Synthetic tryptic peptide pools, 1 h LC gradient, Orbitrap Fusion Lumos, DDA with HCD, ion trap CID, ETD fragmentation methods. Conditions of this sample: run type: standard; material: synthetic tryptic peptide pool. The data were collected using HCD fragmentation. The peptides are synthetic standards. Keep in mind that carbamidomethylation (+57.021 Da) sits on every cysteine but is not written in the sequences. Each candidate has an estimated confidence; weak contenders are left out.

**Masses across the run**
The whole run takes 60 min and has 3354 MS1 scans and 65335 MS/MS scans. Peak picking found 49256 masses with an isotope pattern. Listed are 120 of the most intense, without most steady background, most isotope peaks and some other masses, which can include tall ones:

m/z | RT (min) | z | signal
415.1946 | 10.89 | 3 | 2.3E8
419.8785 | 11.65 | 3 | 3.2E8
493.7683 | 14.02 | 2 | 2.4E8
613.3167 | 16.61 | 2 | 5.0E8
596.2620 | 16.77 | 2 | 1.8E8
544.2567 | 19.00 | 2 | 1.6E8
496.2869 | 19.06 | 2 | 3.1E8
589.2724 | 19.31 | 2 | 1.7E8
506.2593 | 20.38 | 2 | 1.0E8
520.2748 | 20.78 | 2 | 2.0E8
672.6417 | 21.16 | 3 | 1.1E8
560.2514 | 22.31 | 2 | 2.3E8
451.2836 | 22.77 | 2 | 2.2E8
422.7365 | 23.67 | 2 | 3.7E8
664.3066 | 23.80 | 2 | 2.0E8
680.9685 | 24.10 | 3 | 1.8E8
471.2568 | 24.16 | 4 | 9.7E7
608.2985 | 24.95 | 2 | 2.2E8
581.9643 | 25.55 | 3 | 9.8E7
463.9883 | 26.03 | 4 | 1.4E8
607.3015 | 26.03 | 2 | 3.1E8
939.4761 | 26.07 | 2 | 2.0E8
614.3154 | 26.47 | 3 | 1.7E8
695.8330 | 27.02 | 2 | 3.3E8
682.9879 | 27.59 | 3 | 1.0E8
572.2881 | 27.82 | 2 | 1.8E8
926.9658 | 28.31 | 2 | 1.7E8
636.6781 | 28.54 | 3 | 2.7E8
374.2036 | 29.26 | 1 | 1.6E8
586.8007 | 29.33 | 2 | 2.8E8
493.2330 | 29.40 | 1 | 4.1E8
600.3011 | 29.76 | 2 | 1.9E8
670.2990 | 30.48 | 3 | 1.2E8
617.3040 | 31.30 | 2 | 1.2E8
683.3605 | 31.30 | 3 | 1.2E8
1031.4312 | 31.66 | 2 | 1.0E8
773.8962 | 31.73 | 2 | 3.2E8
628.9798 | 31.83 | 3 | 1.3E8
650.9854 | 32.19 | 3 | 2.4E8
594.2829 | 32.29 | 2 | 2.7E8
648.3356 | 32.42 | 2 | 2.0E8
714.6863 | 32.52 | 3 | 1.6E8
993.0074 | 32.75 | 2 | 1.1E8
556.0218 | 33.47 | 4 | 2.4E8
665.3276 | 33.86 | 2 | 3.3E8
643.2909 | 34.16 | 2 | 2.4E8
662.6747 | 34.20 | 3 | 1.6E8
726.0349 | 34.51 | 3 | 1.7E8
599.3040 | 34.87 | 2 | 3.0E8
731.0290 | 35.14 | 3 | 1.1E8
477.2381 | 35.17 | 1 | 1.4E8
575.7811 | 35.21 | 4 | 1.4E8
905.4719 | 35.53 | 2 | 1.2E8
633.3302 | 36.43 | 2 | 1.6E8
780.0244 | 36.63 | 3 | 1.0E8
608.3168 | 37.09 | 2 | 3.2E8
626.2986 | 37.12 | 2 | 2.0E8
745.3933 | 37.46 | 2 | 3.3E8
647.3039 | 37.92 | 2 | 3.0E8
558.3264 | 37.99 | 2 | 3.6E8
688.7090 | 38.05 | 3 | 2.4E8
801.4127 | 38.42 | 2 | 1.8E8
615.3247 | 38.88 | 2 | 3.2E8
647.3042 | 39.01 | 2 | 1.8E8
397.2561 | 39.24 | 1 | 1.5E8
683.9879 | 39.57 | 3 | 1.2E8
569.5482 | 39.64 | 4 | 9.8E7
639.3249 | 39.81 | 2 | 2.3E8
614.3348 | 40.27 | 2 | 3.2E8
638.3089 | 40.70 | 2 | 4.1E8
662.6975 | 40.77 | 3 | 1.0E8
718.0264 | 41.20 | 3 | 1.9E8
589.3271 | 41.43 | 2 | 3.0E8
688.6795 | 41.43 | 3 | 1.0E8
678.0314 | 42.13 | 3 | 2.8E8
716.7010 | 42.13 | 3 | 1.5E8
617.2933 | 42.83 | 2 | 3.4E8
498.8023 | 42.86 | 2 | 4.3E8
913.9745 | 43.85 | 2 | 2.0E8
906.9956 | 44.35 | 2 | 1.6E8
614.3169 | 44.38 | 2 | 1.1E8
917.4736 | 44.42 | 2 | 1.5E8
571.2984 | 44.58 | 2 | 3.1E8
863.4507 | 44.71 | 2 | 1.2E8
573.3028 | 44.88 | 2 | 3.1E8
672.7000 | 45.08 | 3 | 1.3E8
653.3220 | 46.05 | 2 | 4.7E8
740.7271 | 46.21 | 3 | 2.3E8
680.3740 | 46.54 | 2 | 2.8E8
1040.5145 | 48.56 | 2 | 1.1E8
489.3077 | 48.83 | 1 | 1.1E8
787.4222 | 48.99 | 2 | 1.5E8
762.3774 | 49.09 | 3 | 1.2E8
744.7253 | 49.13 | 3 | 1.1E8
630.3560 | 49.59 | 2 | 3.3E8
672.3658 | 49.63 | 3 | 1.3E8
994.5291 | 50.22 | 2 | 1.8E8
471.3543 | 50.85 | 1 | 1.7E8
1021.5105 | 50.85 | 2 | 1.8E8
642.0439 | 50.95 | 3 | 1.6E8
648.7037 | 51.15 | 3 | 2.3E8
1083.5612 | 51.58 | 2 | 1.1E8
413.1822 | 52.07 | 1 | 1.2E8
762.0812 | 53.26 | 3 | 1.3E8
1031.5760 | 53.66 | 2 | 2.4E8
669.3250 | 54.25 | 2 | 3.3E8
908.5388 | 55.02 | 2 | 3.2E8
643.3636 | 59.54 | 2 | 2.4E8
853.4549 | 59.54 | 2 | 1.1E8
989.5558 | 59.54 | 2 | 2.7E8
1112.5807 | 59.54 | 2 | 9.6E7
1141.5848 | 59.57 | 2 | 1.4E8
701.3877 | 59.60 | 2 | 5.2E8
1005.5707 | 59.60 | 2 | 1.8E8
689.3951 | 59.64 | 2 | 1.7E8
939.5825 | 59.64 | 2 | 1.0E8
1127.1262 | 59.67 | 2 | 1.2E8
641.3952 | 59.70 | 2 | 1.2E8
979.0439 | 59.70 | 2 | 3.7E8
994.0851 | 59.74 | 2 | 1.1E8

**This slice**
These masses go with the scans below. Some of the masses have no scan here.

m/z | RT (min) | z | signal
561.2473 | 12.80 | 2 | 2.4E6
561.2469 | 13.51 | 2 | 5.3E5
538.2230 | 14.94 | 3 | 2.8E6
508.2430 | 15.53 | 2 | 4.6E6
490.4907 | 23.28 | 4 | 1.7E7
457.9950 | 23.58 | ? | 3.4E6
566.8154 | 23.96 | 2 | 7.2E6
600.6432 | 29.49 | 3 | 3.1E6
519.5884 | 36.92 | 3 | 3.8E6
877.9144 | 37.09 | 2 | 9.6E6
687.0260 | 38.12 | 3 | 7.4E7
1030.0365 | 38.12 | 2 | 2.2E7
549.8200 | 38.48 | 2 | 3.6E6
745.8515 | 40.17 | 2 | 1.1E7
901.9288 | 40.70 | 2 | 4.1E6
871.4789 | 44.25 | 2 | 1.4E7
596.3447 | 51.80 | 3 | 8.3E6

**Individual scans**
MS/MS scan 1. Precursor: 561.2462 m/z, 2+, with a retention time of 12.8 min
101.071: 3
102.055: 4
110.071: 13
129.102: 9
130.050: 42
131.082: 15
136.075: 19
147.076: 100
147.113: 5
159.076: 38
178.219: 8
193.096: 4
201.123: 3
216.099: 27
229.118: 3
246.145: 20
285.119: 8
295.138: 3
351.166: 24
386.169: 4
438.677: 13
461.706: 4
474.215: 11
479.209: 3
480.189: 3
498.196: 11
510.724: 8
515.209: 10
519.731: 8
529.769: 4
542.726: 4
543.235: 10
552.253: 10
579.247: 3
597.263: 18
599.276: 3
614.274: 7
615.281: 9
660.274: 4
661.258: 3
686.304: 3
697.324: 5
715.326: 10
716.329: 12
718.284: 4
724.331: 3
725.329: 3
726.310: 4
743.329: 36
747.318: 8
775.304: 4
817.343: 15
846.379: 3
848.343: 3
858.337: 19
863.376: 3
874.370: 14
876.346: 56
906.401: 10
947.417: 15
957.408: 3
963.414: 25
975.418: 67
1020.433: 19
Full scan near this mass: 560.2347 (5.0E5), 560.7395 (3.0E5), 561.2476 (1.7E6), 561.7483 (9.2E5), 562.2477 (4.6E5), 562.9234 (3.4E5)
Likeliest peptide: TGGYGSHSEVQ
Reliability: 99%
Also possible: n/a
Identified fragments: imm Q 101.071; imm E 102.055; imm H 110.071; y1-NH3 130.050; a2 131.082; imm Y 136.075; y1 147.076; b2 159.076; b3 216.099; y2-NH3 229.118; y2 246.145; b9^2 438.677; b10-H2O^2 479.209; y10^2 510.724; y5 599.276; b7 660.274; y6 686.304; y7-H2O 725.329; y7-NH3 726.310; y7 743.329; b8 747.318; a9 848.343; b9-H2O 858.337; b9 876.346; y8 906.401; a10 947.417; b10-H2O 957.408; y9 963.414; b10 975.418; y10 1020.433

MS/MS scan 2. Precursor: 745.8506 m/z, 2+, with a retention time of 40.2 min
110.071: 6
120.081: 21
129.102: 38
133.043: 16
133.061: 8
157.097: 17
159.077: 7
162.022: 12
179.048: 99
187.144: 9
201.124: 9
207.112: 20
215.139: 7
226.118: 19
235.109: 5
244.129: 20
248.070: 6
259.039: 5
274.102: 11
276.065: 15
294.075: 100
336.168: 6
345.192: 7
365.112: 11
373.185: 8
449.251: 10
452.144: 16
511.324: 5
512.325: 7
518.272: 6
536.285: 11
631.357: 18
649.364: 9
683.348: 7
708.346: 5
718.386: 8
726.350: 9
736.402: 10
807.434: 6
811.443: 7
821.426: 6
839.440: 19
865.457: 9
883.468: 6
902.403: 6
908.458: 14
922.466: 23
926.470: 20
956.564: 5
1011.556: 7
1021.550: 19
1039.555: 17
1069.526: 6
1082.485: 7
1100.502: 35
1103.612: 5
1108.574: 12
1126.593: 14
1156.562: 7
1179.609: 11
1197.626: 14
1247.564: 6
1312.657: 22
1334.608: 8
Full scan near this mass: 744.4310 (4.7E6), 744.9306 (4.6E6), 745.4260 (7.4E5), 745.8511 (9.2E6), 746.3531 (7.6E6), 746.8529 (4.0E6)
Likeliest peptide: GVSFPTHLSISADC
Reliability: 99%
Also possible: n/a
Identified fragments: imm H 110.071; imm F 120.081; a2 129.102; imm C(cam) 133.043; b2 157.097; int SA 159.077; y1 179.048; int LS 201.124; int SF-CO 207.112; b3-H2O 226.118; int SF 235.109; b3 244.129; int SAD 274.102; y2-H2O 276.065; y2 294.075; int PTH 336.168; y3 365.112; b4-H2O 373.185; int PTHL 449.251; y4 452.144; int PTHLS 536.285; int PTHLSI 649.364; b7-H2O 708.346; b7 726.350; a8 811.443; b8-H2O 821.426; b8 839.440; y8 902.403; b9-H2O 908.458; b9 926.470; a10 1011.556; b10-H2O 1021.550; b10 1039.555; y10-H2O 1082.485; y10 1100.502; b11-H2O 1108.574; b11 1126.593; b12-H2O 1179.609; b12 1197.626; y11 1247.564; b13 1312.657; y12 1334.608

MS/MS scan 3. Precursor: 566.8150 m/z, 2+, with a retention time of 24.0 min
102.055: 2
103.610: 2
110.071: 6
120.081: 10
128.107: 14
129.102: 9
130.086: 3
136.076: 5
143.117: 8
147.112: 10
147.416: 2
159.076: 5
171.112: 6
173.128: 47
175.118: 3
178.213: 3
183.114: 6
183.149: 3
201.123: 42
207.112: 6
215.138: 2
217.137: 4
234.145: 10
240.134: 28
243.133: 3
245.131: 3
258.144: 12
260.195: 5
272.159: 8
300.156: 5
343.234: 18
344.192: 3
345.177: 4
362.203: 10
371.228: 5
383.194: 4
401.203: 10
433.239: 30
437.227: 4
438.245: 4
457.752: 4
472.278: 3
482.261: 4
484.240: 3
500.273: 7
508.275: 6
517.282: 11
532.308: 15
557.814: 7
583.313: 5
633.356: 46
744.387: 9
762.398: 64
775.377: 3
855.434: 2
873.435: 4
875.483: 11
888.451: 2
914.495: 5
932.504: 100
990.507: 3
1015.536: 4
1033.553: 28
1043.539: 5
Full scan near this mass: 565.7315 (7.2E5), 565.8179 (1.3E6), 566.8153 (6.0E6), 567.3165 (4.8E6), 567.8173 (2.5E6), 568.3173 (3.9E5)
Likeliest peptide: VTGLETVAQSK
Reliability: 99%
Also possible: n/a
Identified fragments: imm E 102.055; y1-H2O 129.102; y1-NH3 130.086; int GL-CO 143.117; y1 147.112; int TG 159.076; int GL 171.112; a2 173.128; b2-H2O 183.114; b2 201.123; int LE-CO 215.138; y2 234.145; b3-H2O 240.134; int LE 243.133; b3 258.144; int TGL 272.159; int GLE 300.156; a4 343.234; y3-H2O 344.192; y3-NH3 345.177; y3 362.203; b4 371.228; int TGLE 401.203; y4 433.239; y8^2 438.245; y9-H2O^2 457.752; a5 472.278; b5-H2O 482.261; b5 500.273; y10-H2O^2 508.275; y10^2 517.282; y5 532.308; b6-H2O 583.313; y6 633.356; y7-H2O 744.387; y7 762.398; y8 875.483; y9-H2O 914.495; y9 932.504; y10-H2O 1015.536; y10 1033.553

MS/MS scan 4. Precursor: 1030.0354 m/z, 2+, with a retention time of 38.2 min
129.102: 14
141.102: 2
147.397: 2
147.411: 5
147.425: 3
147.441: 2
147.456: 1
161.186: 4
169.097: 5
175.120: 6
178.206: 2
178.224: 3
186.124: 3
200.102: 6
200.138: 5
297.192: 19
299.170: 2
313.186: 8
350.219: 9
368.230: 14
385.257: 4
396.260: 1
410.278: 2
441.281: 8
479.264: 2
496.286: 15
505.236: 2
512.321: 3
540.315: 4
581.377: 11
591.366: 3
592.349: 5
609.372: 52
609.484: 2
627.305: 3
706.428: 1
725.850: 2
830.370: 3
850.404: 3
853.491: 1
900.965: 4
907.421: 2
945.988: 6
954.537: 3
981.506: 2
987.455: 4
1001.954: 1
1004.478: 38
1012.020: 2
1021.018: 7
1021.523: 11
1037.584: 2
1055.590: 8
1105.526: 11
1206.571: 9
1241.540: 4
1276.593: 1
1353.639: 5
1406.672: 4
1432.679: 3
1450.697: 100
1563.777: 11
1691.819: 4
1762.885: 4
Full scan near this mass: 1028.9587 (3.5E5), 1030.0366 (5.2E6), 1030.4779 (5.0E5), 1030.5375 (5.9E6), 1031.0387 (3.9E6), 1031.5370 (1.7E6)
Likeliest peptide: PAKAQLPFTTPGPFTTNDR
Reliability: 99%
Also possible: n/a
Identified fragments: a2 141.102; b2 169.097; y1 175.120; int AQ 200.102; int AK 200.138; b3 297.192; int AQL 313.186; b4-H2O 350.219; b4 368.230; int KAQL 441.281; b5-NH3 479.264; b5 496.286; y4 505.236; a6 581.377; b6-H2O 591.366; b6-NH3 592.349; b6 609.372; b7 706.428; y13^2 725.850; y7 850.404; b8 853.491; y8 907.421; y17^2 945.988; b9 954.537; y18^2 981.506; y9-NH3 987.455; y9 1004.478; precursor-H2O^2 1021.018; precursor-NH3^2 1021.523; b10-H2O 1037.584; b10 1055.590; y10 1105.526; y11 1206.571; y12 1353.639; y13-H2O 1432.679; y13 1450.697; y14 1563.777; y16 1762.885

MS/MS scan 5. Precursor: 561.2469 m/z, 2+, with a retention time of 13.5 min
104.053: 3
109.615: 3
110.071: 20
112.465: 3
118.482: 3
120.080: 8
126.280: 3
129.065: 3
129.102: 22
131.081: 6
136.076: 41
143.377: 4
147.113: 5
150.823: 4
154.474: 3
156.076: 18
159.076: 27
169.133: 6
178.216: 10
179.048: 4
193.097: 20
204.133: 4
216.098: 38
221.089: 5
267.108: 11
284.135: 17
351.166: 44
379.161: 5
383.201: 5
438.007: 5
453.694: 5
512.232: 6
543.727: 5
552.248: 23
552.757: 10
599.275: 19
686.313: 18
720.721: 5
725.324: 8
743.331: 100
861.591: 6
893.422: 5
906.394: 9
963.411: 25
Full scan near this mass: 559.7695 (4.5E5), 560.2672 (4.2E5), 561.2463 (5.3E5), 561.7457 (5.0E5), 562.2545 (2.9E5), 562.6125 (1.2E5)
Same precursor as scan 1. The peaks in common include scan 1's b2, b3, y5, y6, y7, y8 and y9.
Likeliest peptide: TGGYGSHSEVQ
Reliability: 98%
Also possible: n/a
Identified fragments: imm H 110.071; y1-H2O 129.065; a2 131.081; imm Y 136.076; b2 159.076; int GY-CO 193.097; b3 216.098; int GY 221.089; a4 351.166; b4 379.161; y5 599.275; y6 686.313; y7-H2O 725.324; y7 743.331; y8 906.394; y9 963.411

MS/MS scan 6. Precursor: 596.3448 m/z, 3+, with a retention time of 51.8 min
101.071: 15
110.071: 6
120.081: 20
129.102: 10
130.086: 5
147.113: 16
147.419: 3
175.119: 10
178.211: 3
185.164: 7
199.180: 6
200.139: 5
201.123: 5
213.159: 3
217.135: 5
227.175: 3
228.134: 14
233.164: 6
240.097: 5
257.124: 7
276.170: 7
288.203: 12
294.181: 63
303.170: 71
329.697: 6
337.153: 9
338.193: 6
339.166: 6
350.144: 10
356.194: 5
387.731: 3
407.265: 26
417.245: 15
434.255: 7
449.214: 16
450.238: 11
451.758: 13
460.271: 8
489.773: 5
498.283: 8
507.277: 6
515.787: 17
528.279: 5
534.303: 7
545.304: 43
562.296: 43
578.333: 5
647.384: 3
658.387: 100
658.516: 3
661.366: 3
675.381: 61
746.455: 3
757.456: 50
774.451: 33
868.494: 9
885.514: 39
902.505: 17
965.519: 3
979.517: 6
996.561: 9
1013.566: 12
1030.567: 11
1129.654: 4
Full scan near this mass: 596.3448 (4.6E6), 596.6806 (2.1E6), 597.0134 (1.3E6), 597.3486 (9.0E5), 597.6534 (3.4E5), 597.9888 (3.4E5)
Likeliest peptide: PDHVLIVQQVLQELR
Reliability: 99%
Also possible: n/a
Identified fragments: imm Q 101.071; imm H 110.071; y1 175.119; int VL-CO 185.164; int LI-CO 199.180; int VQ-CO 200.139; int VL 213.159; int LI 227.175; int VQ 228.134; int QQ 257.124; y2 288.203; y5^2 329.697; b6^2 338.193; b3 350.144; int VQQ 356.194; b7^2 387.731; y3 417.245; y7-H2O^2 434.255; b4 449.214; b8^2 451.758; y8-H2O^2 498.283; b9^2 515.787; y4-NH3 528.279; a5 534.303; y4 545.304; b5 562.296; a6 647.384; y5 658.387; b6 675.381; a7 746.455; y6 757.456; b7 774.451; y7-NH3 868.494; y7 885.514; b8 902.505; y8 1013.566; b9 1030.567

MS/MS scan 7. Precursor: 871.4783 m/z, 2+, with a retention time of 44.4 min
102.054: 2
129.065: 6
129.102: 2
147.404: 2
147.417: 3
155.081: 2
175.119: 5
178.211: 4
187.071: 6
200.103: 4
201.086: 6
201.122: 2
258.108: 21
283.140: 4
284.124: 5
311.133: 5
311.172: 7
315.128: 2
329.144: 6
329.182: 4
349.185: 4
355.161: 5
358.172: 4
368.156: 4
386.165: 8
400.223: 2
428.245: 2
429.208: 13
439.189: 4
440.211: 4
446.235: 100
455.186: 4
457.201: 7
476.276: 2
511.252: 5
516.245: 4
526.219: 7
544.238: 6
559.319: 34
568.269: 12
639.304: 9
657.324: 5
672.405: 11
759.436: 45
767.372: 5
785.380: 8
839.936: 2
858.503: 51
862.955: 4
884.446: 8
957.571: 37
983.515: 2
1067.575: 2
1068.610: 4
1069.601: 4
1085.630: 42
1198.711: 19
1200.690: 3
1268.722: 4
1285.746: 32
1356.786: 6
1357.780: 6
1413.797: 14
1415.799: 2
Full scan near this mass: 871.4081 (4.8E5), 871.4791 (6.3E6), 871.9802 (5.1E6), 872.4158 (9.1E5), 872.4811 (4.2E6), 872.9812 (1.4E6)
Likeliest peptide: AGEAGASLQVVSLLPSSR
Reliability: 99%
Also possible: n/a
Identified fragments: imm E 102.054; b2 129.065; y1 175.119; int GE 187.071; int AGA 200.103; int EA 201.086; int SL 201.122; b3 258.108; b4-H2O 311.133; int SLQ-H2O 311.172; int GEAG 315.128; b4 329.144; int SLQ 329.182; y3 349.185; a5 358.172; b5-H2O 368.156; b5 386.165; int ASLQ 400.223; int SLQV 428.245; y4-NH3 429.208; b6-H2O 439.189; y4 446.235; b6 457.201; a7 516.245; b7-H2O 526.219; b7 544.238; y5 559.319; b8-H2O 639.304; b8 657.324; y6 672.405; y7 759.436; b9-H2O 767.372; b9 785.380; y8 858.503; precursor-NH3^2 862.955; b10 884.446; y9 957.571; b11 983.515; y10-NH3 1068.610; y10-NH3 13C 1069.601; y10 1085.630; y11 1198.711; y12-NH3 1268.722; y12 1285.746; y13 1356.786; y13 13C 1357.780; y14 1413.797

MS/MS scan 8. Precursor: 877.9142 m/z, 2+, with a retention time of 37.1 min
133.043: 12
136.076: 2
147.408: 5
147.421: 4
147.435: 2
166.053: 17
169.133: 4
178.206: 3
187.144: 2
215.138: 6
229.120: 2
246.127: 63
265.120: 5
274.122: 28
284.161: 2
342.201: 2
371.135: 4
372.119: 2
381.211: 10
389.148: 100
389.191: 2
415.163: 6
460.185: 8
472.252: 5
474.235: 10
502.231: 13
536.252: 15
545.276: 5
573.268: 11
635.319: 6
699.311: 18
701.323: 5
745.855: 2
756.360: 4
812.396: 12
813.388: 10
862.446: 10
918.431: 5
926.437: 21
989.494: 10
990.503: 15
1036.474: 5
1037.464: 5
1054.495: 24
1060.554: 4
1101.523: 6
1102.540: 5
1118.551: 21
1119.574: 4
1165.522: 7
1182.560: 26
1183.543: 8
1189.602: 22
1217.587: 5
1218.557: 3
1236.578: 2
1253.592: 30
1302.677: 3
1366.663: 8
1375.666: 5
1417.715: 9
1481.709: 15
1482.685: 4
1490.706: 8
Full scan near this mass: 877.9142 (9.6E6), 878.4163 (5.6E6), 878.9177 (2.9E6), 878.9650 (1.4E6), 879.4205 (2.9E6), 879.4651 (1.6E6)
Likeliest peptide: CLDLAQQNLYRDVM(+15.99)
Reliability: 99%
Also possible: n/a
Identified fragments: a1 133.043; imm Y 136.076; y1 166.053; int LD 229.120; a2 246.127; y2 265.120; b2 274.122; int LDL 342.201; b3-H2O 371.135; b3 389.148; y4-CH4SO 472.252; a4 474.235; b4 502.231; y4 536.252; a5 545.276; b5 573.268; y5-CH4SO 635.319; y5 699.311; b6 701.323; b12^2 745.855; y6 812.396; y6 13C 813.388; y7-CH4SO 862.446; y7 926.437; y8-CH4SO 990.503; y8-H2O 1036.474; y8-NH3 1037.464; y8 1054.495; y9-CH4SO 1118.551; y9-NH3 1165.522; y9 1182.560; y10-CH4SO 1189.602; y10-NH3 1236.578; y10 1253.592; y11-CH4SO 1302.677; y11 1366.663; b11 1375.666; y12-CH4SO 1417.715; y12 1481.709; b12 1490.706

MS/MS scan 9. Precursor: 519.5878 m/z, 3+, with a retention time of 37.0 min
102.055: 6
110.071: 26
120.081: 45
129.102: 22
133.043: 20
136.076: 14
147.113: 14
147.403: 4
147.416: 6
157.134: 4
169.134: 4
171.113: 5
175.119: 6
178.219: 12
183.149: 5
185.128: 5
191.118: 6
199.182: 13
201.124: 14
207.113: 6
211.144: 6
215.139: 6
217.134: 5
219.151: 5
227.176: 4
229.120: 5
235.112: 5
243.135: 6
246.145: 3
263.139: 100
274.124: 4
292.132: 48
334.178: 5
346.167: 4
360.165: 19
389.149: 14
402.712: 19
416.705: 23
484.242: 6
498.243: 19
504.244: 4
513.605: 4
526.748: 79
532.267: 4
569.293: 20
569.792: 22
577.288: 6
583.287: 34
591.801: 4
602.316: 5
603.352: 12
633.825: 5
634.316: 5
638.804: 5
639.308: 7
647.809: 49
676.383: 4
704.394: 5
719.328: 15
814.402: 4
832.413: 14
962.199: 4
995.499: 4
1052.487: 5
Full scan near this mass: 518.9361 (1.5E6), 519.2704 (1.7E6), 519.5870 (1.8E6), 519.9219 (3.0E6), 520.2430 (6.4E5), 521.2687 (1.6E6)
Likeliest peptide: GTSHQAHLYGLEPF
Reliability: 90%
Also possible: n/a
Identified fragments: imm E 102.055; imm H 110.071; imm F 120.081; imm Y 136.076; int GL 171.113; int LE-CO 215.139; int LE 243.135; y2 263.139; int LYG 334.178; b7^2 360.165; b8^2 416.705; b9^2 498.243; b10^2 526.748; b11^2 583.287; b12-H2O^2 638.804; b12-NH3^2 639.308; b12^2 647.809; b7 719.328; b8-H2O 814.402; b8 832.413; b10 1052.487

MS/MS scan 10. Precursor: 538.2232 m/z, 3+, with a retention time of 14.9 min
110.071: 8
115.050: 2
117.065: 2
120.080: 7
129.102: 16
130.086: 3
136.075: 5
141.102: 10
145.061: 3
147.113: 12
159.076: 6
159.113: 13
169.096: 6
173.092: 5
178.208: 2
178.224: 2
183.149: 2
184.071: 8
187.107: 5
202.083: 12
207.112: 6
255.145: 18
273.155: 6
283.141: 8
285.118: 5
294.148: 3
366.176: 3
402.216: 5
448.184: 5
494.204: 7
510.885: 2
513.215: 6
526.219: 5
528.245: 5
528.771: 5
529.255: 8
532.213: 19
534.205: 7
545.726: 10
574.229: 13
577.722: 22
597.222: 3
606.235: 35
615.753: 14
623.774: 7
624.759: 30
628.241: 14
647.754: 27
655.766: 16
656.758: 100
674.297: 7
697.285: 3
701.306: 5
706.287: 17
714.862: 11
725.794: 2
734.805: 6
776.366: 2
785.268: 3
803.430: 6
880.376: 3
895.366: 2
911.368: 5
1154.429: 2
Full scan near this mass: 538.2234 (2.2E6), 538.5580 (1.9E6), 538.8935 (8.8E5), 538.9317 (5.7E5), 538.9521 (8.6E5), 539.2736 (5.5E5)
Likeliest peptide: SNVGTSGDHDDSFM(+15.99)K
Reliability: 99%
Also possible: n/a
Identified fragments: imm H 110.071; int SG-CO 117.065; imm F 120.080; y1-H2O 129.102; y1-NH3 130.086; int SG 145.061; y1 147.113; int GT 159.076; b2-H2O 184.071; b2 202.083; a3 273.155; b3-H2O 283.141; y2 294.148; y7^2 448.184; y4 528.245; precursor-H2O^3 532.213; y9^2 534.205; y10-CH4SO^2 545.726; y10^2 577.722; y12-CH4SO^2 624.759; y11^2 628.241; y12-H2O^2 647.754; y12^2 656.758; y13-CH4SO^2 674.297; y13-H2O^2 697.285; y13^2 706.287; y7 895.366; y10 1154.429

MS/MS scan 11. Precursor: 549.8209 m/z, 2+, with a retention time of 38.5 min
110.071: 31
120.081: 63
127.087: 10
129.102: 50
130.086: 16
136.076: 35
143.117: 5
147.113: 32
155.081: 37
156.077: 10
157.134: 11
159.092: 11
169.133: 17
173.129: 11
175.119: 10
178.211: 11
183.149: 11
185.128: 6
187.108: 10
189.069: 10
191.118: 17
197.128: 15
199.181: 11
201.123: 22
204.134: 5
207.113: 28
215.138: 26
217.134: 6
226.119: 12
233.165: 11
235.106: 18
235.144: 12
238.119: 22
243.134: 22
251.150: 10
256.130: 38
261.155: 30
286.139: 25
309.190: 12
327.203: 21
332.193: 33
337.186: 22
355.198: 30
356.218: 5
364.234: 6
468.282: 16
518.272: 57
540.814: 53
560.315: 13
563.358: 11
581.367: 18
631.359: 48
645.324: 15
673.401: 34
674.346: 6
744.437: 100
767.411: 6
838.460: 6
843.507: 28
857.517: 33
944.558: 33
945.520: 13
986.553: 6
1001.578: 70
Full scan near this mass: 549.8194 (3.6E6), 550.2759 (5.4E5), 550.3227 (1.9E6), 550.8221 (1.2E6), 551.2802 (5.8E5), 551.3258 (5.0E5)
Likeliest peptide: PGTVLLWANK
Reliability: 99%
Also possible: n/a
Identified fragments: a2 127.087; y1-H2O 129.102; y1-NH3 130.086; y1 147.113; b2 155.081; imm W 159.092; int TV-CO 173.129; int TV 201.123; b3-H2O 238.119; b3 256.130; y2 261.155; a4 327.203; y3 332.193; b4-H2O 337.186; b4 355.198; b5 468.282; y4 518.272; precursor-H2O^2 540.814; b6-H2O 563.358; b6 581.367; y5 631.359; y6 744.437; y7 843.507; y8 944.558; y9 1001.578

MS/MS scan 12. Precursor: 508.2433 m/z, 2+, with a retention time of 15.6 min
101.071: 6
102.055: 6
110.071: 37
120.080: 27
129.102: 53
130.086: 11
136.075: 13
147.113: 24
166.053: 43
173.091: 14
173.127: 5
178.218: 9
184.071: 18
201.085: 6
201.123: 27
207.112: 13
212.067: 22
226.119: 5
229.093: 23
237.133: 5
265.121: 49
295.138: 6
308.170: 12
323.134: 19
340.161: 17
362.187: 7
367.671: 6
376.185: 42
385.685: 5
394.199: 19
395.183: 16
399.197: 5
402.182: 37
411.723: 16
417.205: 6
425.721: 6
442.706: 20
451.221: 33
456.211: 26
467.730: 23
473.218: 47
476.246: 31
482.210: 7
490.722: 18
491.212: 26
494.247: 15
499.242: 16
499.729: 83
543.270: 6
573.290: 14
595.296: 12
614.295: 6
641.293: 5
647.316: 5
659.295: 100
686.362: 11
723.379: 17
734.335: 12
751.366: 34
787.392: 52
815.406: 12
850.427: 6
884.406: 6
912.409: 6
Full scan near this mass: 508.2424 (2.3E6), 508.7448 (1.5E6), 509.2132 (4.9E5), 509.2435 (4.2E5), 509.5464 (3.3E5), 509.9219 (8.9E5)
Likeliest peptide: NNKWAHVM(+15.99)
Reliability: 99%
Also possible: n/a
Identified fragments: y1-CH4SO 102.055; imm H 110.071; y1 166.053; y2-CH4SO 201.123; b2-NH3 212.067; b2 229.093; int HV 237.133; y2 265.121; int AHV 308.170; b3-NH3 340.161; b6-NH3^2 367.671; b6^2 376.185; y6-NH3^2 385.685; y6^2 394.199; int WAH 395.183; y3 402.182; b7-NH3^2 417.205; b7^2 425.721; y7-NH3^2 442.706; y7^2 451.221; y4 473.218; precursor-CH4SO^2 476.246; int WAHV 494.247; precursor-H2O^2 499.242; precursor-NH3^2 499.729; b4 543.270; y5-CH4SO 595.296; b5 614.295; y5 659.295; a6 723.379; b6-NH3 734.335; b6 751.366; y6 787.392; b7 850.427; y7-NH3 884.406

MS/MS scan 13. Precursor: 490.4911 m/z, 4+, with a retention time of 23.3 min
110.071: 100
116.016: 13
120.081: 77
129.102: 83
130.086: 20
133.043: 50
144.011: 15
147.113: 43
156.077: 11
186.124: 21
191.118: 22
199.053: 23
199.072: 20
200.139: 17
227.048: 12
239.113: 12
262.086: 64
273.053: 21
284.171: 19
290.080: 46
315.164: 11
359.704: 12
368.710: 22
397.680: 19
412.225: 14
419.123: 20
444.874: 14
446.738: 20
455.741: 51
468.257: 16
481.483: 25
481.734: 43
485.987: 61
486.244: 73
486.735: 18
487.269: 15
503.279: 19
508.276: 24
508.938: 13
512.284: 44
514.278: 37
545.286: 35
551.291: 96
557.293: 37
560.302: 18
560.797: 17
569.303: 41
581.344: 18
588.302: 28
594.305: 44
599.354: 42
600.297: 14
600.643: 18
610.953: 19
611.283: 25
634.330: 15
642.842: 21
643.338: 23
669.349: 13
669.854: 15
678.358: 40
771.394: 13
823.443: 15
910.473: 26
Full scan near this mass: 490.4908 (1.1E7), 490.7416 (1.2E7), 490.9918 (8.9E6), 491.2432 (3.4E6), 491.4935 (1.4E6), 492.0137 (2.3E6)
Likeliest peptide: EECGKAFNISSHLTTHK
Reliability: 50%
Also possible: EECGKAFNLSSHLTTHK, probability 50%
I/L variants: identical fragment masses.
Identified fragments (first sequence): imm H 110.071; imm F 120.081; y1-H2O 129.102; y1-NH3 130.086; imm C(cam) 133.043; y1 147.113; int GK 186.124; int KA 200.139; int TH 239.113; int EC-CO 262.086; y2 284.171; int EC 290.080; int NIS 315.164; y6-H2O^2 359.704; y6^2 368.710; y7^2 412.225; b3 419.123; y8-H2O^2 446.738; y8^2 455.741; y4-H2O 468.257; precursor-H2O^4 485.987; precursor-H2O^4 13C 486.244; y9-H2O^2 503.279; y9^2 512.284; y14^3 514.278; y10-H2O^2 560.302; y10-NH3^2 560.797; y10^2 569.303; y5-H2O 581.344; y5 599.354; y11-NH3^2 634.330; y11^2 642.842; y11^2 13C 643.338; y12-H2O^2 669.349; y12-H2O^2 13C 669.854; y12^2 678.358; y7 823.443; y8 910.473

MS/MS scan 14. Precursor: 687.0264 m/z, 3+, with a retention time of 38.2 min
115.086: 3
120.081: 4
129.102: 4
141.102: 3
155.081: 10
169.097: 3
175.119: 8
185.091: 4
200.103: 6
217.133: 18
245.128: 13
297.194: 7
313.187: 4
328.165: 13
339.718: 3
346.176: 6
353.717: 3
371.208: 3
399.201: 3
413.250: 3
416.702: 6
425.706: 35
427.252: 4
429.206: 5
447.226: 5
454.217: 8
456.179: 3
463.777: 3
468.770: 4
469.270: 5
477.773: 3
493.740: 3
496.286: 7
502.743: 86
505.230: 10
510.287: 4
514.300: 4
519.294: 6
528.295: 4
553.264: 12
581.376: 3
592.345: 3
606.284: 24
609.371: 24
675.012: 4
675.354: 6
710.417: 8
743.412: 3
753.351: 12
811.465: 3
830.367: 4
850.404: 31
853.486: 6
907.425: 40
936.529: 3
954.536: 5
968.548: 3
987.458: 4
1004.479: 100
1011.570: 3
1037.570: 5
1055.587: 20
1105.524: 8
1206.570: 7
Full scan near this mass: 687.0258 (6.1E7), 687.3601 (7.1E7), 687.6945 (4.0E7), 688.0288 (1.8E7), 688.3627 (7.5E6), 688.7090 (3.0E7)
Same neutral mass as scan 4, in a different charge state and at about the same time. The peaks in common include that scan's b10, y1, y4, y7, y8, y9, y10 and y11.
Likeliest peptide: PAKAQLPFTTPGPFTTNDR
Reliability: 99%
Also possible: n/a
Identified fragments: imm F 120.081; a2 141.102; int PG 155.081; b2 169.097; y1 175.119; int AQ 200.103; int PF-CO 217.133; int PF 245.128; b3 297.194; int AQL 313.187; int PFT-H2O 328.165; int PFT 346.176; b7^2 353.717; int PGPF 399.201; y7-H2O^2 416.702; y7^2 425.706; b8^2 427.252; int PFTT 447.226; y8^2 454.217; b9-H2O^2 468.770; b9^2 477.773; y9-H2O^2 493.740; b5 496.286; y9^2 502.743; y4 505.230; b10-H2O^2 519.294; b10^2 528.295; y10^2 553.264; a6 581.376; b6-NH3 592.345; y5 606.284; b6 609.371; y6 753.351; y7 850.404; b8 853.486; y8 907.425; b9-H2O 936.529; b9 954.536; y9-NH3 987.458; y9 1004.479; b10-H2O 1037.570; b10 1055.587; y10 1105.524; y11 1206.570

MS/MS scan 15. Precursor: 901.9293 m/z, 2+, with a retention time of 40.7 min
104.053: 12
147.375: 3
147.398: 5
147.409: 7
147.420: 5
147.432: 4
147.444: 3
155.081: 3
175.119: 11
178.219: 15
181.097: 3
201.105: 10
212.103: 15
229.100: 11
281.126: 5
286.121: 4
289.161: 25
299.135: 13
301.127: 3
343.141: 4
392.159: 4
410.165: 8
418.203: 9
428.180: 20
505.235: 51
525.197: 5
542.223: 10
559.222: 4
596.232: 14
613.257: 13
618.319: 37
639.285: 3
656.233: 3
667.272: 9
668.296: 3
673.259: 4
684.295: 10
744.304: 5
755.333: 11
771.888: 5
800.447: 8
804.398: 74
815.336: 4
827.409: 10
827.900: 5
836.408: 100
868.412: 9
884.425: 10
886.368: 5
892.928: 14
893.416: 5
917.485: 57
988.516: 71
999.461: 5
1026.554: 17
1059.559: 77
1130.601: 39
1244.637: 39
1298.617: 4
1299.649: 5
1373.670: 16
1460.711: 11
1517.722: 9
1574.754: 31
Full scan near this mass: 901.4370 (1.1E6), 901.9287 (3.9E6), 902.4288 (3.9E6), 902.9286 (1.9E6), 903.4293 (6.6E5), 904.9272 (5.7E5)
Likeliest peptide: EPGGSENAAALWISEGGR with an M+2 precursor
Reliability: 99%
Also possible: n/a
Identified fragments: int PG 155.081; y1 175.119; int PGG 212.103; y3 289.161; int PGGS 299.135; b5-H2O 410.165; y4 418.203; b5 428.180; y5 505.235; int PGGSEN 542.223; y6 618.319; y7 804.398; y17-H2O^2 827.409; y17-NH3^2 827.900; y17^2 836.408; y8 917.485; y9 988.516; y10 1059.559; y11 1130.601; y12 1244.637; y13 1373.670; y14 1460.711; y15 1517.722; y16 1574.754

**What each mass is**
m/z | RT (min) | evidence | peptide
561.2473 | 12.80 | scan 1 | TGGYGSHSEVQ
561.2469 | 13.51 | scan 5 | TGGYGSHSEVQ
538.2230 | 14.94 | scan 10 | SNVGTSGDHDDSFM(+15.99)K
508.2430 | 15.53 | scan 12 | NNKWAHVM(+15.99)
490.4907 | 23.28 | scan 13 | EECGKAFNISSHLTTHK (I or L uncertain)
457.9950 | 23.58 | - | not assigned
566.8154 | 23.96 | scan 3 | VTGLETVAQSK
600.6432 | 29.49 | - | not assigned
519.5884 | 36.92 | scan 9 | GTSHQAHLYGLEPF
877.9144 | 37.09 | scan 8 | CLDLAQQNLYRDVM(+15.99)
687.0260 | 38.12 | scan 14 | PAKAQLPFTTPGPFTTNDR
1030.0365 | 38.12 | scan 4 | PAKAQLPFTTPGPFTTNDR
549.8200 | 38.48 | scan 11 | PGTVLLWANK
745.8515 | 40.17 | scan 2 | GVSFPTHLSISADC
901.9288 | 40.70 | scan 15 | EPGGSENAAALWISEGGR with an M+2 precursor
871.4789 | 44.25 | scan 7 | AGEAGASLQVVSLLPSSR
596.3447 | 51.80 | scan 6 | PDHVLIVQQVLQELR